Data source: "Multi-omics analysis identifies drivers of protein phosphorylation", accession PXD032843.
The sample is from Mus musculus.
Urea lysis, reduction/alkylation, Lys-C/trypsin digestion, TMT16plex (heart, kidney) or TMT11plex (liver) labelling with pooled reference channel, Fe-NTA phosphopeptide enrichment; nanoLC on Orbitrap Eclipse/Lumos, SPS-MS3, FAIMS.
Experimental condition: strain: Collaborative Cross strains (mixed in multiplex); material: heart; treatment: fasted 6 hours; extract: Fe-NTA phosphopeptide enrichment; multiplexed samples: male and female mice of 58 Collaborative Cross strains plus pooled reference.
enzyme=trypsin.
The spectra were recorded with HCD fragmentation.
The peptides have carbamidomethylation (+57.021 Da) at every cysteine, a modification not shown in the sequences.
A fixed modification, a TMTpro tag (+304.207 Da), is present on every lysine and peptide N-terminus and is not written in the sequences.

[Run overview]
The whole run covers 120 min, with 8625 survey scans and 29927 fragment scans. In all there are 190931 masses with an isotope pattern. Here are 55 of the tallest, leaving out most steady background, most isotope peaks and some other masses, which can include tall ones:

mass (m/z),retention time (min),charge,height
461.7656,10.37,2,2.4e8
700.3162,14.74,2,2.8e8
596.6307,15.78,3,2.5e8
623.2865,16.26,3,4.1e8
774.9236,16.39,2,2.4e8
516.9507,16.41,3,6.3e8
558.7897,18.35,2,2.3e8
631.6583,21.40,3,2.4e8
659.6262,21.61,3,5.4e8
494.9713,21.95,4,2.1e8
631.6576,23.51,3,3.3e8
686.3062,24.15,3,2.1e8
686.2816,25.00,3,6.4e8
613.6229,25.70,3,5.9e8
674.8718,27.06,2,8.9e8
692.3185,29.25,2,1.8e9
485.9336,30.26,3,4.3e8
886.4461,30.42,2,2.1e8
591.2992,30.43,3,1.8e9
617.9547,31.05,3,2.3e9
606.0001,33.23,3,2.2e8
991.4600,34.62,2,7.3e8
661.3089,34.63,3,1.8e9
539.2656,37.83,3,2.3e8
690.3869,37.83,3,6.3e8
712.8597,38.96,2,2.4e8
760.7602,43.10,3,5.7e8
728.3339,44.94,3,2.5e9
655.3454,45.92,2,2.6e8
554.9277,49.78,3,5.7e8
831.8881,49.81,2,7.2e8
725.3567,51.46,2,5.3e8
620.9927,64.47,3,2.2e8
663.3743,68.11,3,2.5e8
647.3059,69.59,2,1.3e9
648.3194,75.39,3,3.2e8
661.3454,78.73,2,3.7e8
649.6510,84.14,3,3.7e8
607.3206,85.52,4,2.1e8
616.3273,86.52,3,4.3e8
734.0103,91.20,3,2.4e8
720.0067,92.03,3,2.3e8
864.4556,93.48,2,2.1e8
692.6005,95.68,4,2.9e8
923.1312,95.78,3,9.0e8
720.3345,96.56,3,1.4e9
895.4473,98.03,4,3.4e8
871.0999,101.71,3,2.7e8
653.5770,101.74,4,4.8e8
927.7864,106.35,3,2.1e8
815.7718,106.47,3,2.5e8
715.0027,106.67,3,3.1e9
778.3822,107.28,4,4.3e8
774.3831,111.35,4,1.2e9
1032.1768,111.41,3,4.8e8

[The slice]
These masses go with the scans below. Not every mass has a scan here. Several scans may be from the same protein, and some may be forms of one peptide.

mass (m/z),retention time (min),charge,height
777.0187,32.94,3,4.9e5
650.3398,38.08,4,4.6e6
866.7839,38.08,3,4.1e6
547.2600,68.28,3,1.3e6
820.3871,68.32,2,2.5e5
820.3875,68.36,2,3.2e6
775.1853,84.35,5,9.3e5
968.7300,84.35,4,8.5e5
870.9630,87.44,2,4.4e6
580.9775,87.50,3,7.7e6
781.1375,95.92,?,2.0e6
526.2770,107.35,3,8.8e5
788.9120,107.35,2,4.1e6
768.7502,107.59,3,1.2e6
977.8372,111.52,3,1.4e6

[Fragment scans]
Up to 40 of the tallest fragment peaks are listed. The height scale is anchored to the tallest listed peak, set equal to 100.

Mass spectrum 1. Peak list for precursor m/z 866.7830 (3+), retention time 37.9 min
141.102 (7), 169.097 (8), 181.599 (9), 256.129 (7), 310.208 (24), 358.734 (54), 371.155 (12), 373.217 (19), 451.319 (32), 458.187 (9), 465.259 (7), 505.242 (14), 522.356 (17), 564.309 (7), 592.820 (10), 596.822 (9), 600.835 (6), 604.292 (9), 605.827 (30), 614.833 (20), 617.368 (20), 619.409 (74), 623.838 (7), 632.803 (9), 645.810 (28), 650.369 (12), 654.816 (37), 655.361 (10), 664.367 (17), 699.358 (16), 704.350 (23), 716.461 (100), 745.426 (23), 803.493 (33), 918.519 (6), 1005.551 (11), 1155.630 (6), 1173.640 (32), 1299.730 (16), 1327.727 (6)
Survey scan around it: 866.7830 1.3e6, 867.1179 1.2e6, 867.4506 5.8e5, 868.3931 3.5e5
Labelled peaks: y1 451.319 | y2 522.356 | y3 619.409 | y3^2 310.208 | y4 716.461 | y4^2 358.734 | y5 803.493 | y6 918.519 | y7 1005.551 | y9 1173.640 | y9-18 1155.630 | b3-98 617.368 | b4-98 745.426 | b4-98^2 373.217 | b6-98^2 465.259 | b6-18^2 505.242 | b8-98^2 564.309 | b8-18^2 604.292 | b9-98^2 614.833 | b9-18^2 654.816 | b10-98 1327.727 | b10-98^2 664.367 | b10-18^2 704.350 | internal-PA-28 141.102 | internal-PA 169.097 | internal-PAS 256.129 | internal-PASD 371.155 | internal-PASDS 458.187
Proposed peptide: RSS(ph)QPSPTTVPASDSPPAK, tentative, 55%; RS(ph)SQPSPTTVPASDSPPAK, speculative, 35%
Too few site-determining ions to place the modification firmly.

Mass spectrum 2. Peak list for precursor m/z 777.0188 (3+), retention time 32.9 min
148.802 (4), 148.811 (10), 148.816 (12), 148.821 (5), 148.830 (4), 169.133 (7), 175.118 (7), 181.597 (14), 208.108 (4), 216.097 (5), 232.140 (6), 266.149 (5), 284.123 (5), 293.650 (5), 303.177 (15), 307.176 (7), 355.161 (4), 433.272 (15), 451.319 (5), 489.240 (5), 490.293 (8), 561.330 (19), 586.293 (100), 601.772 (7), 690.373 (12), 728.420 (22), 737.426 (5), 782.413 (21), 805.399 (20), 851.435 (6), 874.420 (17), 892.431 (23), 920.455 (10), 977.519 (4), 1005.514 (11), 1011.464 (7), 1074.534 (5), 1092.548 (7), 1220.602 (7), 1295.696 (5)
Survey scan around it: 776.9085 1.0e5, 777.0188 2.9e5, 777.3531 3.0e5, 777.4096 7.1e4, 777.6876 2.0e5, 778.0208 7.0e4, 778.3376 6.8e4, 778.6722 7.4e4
Labelled peaks: y1 175.118 | y2 232.140 | y3 303.177 | y5 489.240 | y6 586.293 | y6^2 293.650 | y8 782.413 | b1 433.272 | b2 490.293 | b3 561.330 | b4 690.373 | b5 805.399 | b6 892.431 | b7 1005.514 | b8 1092.548 | b9 1220.602 | y9-98 851.435 | y10-98 1011.464 | b6-18 874.420 | b8-18 1074.534 | a7 977.519 | internal-SQ 216.097 | internal-PGE 284.123 | internal-PGEA 355.161
Proposed peptide: QGAEDSLSQCS(ph)PVPGEAGR, firm, 99%

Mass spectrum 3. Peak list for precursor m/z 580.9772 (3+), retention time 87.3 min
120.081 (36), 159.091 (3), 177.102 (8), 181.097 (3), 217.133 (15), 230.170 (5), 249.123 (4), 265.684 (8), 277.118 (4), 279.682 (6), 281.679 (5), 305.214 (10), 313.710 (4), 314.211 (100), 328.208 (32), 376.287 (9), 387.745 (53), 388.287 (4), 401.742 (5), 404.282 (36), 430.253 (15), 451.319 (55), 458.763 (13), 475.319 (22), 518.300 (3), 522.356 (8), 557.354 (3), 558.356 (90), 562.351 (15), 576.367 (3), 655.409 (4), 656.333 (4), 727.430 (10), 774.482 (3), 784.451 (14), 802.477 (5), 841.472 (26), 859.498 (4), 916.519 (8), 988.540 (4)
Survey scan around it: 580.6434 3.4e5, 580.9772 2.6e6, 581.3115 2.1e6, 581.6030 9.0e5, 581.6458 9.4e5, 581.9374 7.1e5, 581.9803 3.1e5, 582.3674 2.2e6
Labelled peaks: y1 451.319 | y3 727.430 | y4 784.451 | y5 841.472 | y6 988.540 | b1 404.282 | b2 475.319 | b3 656.333 | y2-18 562.351 | y2-18^2 281.679 | b3-98 558.356 | b4-98 655.409 | b5-98 802.477 | b6-98 859.498 | b7-98 916.519 | a1 376.287 | internal-FE-28 249.123 | internal-FE 277.118 | immonium F 120.081 | intact tag 305.214
Proposed peptide: VAT(ph)PFGGFEK, firm, 99%

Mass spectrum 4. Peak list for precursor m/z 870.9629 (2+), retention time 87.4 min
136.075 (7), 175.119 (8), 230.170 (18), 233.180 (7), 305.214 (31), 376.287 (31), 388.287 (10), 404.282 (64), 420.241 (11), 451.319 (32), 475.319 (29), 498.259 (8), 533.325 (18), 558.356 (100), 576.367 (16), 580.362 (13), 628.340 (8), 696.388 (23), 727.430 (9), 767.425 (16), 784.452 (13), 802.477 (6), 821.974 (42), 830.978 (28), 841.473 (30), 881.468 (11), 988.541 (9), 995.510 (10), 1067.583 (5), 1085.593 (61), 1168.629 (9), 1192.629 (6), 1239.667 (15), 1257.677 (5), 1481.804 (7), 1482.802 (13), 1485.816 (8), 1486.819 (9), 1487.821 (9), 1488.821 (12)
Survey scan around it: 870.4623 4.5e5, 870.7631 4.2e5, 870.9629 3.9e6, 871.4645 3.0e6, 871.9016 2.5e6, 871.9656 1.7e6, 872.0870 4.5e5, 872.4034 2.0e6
The same neutral mass as scan 3, in a different charge state and at about the same time. The peaks in common include scan 3's b1, b2, y1, y3, y4, y5 and y6.
Labelled peaks: y1 451.319 | y2 580.362 | y3 727.430 | y4 784.452 | y5 841.473 | y6 988.541 | y7 1085.593 | b1 404.282 | b2 475.319 | y4-17 767.425 | y7-18 1067.583 | y8-98 1168.629 | y9-98 1239.667 | b3-98 558.356 | b5-98 802.477 | b9-98 1192.629 | a1 376.287 | a3 628.340 | precursor-98^2 821.974 | intact tag 305.214
Proposed peptide: VAT(ph)PFGGFEK, firm, 99%

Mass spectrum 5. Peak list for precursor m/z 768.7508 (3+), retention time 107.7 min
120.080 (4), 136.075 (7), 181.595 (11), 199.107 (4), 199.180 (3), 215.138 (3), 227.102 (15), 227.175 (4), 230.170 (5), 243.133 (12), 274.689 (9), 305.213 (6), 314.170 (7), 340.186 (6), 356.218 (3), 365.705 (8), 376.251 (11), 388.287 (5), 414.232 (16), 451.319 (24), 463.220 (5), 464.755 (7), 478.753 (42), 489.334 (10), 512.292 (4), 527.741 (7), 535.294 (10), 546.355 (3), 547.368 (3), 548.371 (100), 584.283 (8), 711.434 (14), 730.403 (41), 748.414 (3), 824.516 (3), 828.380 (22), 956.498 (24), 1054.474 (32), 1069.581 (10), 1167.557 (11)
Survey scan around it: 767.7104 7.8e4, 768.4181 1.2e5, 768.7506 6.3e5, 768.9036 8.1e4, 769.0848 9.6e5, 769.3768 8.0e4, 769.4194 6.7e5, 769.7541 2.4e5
Labelled peaks: y1 451.319 | y2 548.371 | y2^2 274.689 | y3 711.434 | y3^2 356.218 | y4 824.516 | b1 376.251 | b2 489.334 | b3 546.355 | b5 828.380 | b7 1054.474 | b8 1167.557 | b5-98 730.403 | b7-98 956.498 | b8-98 1069.581 | internal-PE-28 199.107 | internal-LL-28 199.180 | internal-EL-28 215.138 | internal-PE 227.102 | internal-LL 227.175 | internal-EL 243.133 | internal-LEA 314.170 | internal-PEL 340.186 | immonium Y 136.075 | intact tag 305.213
Proposed peptide: AIGS(ph)DPELLEALYPK, firm, 99%

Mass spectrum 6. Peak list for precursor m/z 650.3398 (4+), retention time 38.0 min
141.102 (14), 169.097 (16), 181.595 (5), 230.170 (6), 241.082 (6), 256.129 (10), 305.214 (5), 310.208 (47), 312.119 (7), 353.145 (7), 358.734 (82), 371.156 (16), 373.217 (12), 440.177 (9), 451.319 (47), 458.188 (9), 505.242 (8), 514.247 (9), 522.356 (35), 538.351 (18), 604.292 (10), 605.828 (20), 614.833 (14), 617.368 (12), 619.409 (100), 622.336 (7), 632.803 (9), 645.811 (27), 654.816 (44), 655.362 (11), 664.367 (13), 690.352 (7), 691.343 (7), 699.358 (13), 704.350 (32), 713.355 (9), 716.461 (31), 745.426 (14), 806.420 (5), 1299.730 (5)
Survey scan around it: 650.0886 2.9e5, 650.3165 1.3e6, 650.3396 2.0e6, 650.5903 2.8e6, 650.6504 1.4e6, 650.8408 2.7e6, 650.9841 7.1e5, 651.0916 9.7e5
Labelled peaks: y1 451.319 | y2 522.356 | y3 619.409 | y3^2 310.208 | y4 716.461 | y4^2 358.734 | b6^2 514.247 | b10^2 713.355 | b3-98 617.368 | b4-98 745.426 | b4-98^2 373.217 | b6-18^2 505.242 | b8-18^2 604.292 | b9-98^2 614.833 | b9-18^2 654.816 | b10-98^2 664.367 | b10-18^2 704.350 | internal-PA-28 141.102 | internal-PA 169.097 | internal-PAS 256.129 | internal-PASD 371.156 | internal-PASDS 458.188 | intact tag 305.214
Proposed peptide: RSS(ph)QPSPTTVPASDSPPAK, tentative, 55%; RS(ph)SQPSPTTVPASDSPPAK, tentative, 40%
Too few site-determining ions to place the modification firmly.

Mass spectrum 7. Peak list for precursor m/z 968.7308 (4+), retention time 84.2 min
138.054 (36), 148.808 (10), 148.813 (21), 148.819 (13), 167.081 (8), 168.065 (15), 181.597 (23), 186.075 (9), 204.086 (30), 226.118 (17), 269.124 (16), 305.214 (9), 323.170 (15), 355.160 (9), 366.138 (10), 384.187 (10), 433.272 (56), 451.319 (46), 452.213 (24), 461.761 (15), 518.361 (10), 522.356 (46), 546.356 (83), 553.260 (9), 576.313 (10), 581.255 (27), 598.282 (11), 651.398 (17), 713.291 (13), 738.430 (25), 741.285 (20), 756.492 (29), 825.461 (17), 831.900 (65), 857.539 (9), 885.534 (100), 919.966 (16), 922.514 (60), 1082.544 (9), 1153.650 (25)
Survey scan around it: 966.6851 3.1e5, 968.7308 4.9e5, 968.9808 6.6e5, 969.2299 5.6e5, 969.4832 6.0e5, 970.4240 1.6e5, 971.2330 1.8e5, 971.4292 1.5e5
Labelled peaks: y1 451.319 | y2 522.356 | y3 651.398 | y4 738.430 | y5 825.461 | y6 922.514 | y6^2 461.761 | y7 1082.544 | y12^2 831.900 | b1 433.272 | b2 546.356 | b4 756.492 | b5 885.534 | b8 1153.650 | a2 518.361 | a5 857.539 | internal-PQ 226.118 | internal-PGN 269.124 | internal-PQP 323.170 | internal-PQE 355.160 | internal-PTGQ 384.187 | internal-PPQE 452.213 | internal-PPQEE 581.255 | internal-PPQEEC 741.285 | intact tag 305.214
Proposed peptide: QLPLEPGNPTGQIS(ph)PQPAPPQEECPSSEAK, fair, 80%; QLPLEPGNPT(ph)GQISPQPAPPQEECPSSEAK, speculative, 10%
Too few site-determining ions to place the modification firmly.

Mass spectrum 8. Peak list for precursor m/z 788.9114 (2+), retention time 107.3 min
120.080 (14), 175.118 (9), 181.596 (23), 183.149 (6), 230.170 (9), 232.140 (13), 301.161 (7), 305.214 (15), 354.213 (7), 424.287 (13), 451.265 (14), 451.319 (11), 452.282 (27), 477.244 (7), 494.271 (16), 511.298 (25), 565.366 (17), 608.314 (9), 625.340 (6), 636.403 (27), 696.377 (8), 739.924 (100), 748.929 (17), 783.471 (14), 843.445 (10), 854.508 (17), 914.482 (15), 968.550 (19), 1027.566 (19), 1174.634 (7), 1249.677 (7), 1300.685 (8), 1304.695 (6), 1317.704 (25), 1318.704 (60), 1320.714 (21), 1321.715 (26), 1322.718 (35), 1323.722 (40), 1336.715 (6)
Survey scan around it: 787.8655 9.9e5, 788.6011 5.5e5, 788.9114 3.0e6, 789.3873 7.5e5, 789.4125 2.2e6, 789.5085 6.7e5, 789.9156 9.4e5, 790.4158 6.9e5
Labelled peaks: y1 175.118 | y2 232.140 | b1 452.282 | b2 565.366 | b3 636.403 | b4 783.471 | b5 854.508 | b6 968.550 | y3-98 301.161 | y5-98 511.298 | y6-98 625.340 | y7-98 696.377 | y8-98 843.445 | y9-98 914.482 | y10-98 1027.566 | a1 424.287 | precursor-98^2 739.924 | immonium F 120.080 | intact tag 305.214
Proposed peptide: FLAFANPLS(ph)GR, firm, 99%

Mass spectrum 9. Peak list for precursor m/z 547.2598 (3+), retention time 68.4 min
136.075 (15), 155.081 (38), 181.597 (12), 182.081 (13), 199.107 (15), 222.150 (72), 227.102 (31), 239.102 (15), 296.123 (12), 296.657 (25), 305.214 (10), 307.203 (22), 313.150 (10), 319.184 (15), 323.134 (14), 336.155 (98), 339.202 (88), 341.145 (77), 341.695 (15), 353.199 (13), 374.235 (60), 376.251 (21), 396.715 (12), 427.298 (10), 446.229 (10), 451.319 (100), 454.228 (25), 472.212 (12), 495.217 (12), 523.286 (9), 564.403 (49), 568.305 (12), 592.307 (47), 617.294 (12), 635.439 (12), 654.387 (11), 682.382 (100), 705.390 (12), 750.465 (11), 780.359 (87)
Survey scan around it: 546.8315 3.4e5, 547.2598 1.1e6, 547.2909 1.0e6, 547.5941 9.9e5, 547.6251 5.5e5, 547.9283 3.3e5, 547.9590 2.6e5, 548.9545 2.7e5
Labelled peaks: y1 182.081 | y2 239.102 | y3 336.155 | b1 472.212 | b4 780.359 | y6-17 617.294 | b4-98 682.382 | internal-NPE-18 323.134 | internal-IAPG 339.202 | internal-NPE 341.145 | internal-PENI 454.228 | immonium Y 136.075 | intact tag 305.214
Proposed peptide: S(ph)PPNPENIAPGY, good, 90%

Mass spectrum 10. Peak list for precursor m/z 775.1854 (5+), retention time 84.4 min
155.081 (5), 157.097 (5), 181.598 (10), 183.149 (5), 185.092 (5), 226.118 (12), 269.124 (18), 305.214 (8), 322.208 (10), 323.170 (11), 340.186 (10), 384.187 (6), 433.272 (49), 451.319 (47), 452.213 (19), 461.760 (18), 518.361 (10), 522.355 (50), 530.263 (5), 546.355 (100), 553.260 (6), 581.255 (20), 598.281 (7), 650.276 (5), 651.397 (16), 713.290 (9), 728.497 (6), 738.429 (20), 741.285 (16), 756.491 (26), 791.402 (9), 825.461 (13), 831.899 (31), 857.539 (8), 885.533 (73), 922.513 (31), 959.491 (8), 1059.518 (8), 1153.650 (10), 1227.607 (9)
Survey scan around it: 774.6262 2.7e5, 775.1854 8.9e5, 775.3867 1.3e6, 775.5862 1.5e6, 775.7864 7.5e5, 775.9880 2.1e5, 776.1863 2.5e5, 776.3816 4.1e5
Labelled peaks: y1 451.319 | y2 522.355 | y3 651.397 | y4 738.429 | y5 825.461 | y6 922.513 | y6^2 461.760 | y12^2 831.899 | b1 433.272 | b2 546.355 | b4 756.491 | b5 885.533 | b8 1153.650 | a2 518.361 | a4 728.497 | a5 857.539 | internal-PG 155.081 | internal-PS-28 157.097 | internal-PS 185.092 | internal-PQ 226.118 | internal-PGN 269.124 | internal-PQP 323.170 | internal-PLE 340.186 | internal-PTGQ 384.187 | internal-PPQE 452.213 | internal-PPQEE 581.255 | internal-PPQEEC 741.285 | intact tag 305.214
Proposed peptide: QLPLEPGNPTGQIS(ph)PQPAPPQEECPSSEAK, fair, 80%; QLPLEPGNPT(ph)GQISPQPAPPQEECPSSEAK, speculative, 10%
Too few site-determining ions to place the modification firmly.

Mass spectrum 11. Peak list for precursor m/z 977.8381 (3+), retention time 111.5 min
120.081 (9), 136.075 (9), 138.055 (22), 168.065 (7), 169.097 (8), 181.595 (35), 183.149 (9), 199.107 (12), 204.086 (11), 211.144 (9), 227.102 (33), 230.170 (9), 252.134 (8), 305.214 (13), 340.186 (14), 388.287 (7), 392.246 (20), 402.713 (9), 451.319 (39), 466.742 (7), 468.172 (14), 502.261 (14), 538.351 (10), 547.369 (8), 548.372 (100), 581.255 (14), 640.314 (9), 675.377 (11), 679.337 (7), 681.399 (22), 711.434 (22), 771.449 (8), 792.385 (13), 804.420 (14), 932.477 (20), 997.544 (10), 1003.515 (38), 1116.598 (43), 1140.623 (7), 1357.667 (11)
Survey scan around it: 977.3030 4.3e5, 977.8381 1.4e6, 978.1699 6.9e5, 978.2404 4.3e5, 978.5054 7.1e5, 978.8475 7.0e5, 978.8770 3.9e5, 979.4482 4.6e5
Relative to scan 5, this peptide measures about 627.26 Da heavier. Recurring here: scan 5's y1, y2 and y3. Shifted by that mass: that scan's b1 to 1003.515 (b6 here), b2 to 1116.598 (b7 here).
Labelled peaks: y1 451.319 | y2 548.372 | y3 711.434 | b1 392.246 | b3 675.377 | b4 804.420 | b5 932.477 | b6 1003.515 | b7 1116.598 | y9-18^2 681.399 | b10-98 1357.667 | internal-PE-28 199.107 | internal-PE 227.102 | internal-PEL 340.186 | immonium Y 136.075 | intact tag 305.214
Proposed peptide: SPWEQAIGS(ph)DPELLEALYPK, firm, 99%

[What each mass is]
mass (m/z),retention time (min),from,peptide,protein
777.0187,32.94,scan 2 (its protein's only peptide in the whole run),QGAEDSLSQCS(ph)PVPGEAGR,Fbh1 (rests on one peptide)
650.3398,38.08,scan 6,RSS(ph)QPSPTTVPASDSPPAK (site uncertain),Map7d1
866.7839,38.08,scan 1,RSS(ph)QPSPTTVPASDSPPAK (site uncertain),Map7d1
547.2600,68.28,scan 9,S(ph)PPNPENIAPGY,Myoz2
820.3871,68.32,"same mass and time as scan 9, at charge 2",S(ph)PPNPENIAPGY,Myoz2
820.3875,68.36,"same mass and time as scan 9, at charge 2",S(ph)PPNPENIAPGY,Myoz2
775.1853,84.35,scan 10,QLPLEPGNPTGQIS(ph)PQPAPPQEECPSSEAK (site uncertain),Map7d1
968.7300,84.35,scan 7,QLPLEPGNPTGQIS(ph)PQPAPPQEECPSSEAK (site uncertain),Map7d1
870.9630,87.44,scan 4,VAT(ph)PFGGFEK,Myoz2
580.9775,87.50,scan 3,VAT(ph)PFGGFEK,Myoz2
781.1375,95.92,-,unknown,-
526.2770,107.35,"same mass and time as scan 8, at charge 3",FLAFANPLS(ph)GR,Myoz2
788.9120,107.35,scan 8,FLAFANPLS(ph)GR,Myoz2
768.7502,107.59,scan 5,AIGS(ph)DPELLEALYPK,Myoz2
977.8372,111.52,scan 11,SPWEQAIGS(ph)DPELLEALYPK,Myoz2

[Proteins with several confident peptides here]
- Scans 1, 6, 7 and 10: 2 peptides of MAP7 domain-containing protein 1 (Map7d1, A2AJI0). These scans cover residues 65-94 and 113-131 of its 846 residues.
- Scans 3, 4, 5, 8, 9 and 11: 5 peptides of Myozenin-2 (Myoz2, Q9JJW5). These scans cover residues 116-127, 150-169, 188-197 and 219-229 of its 264 residues.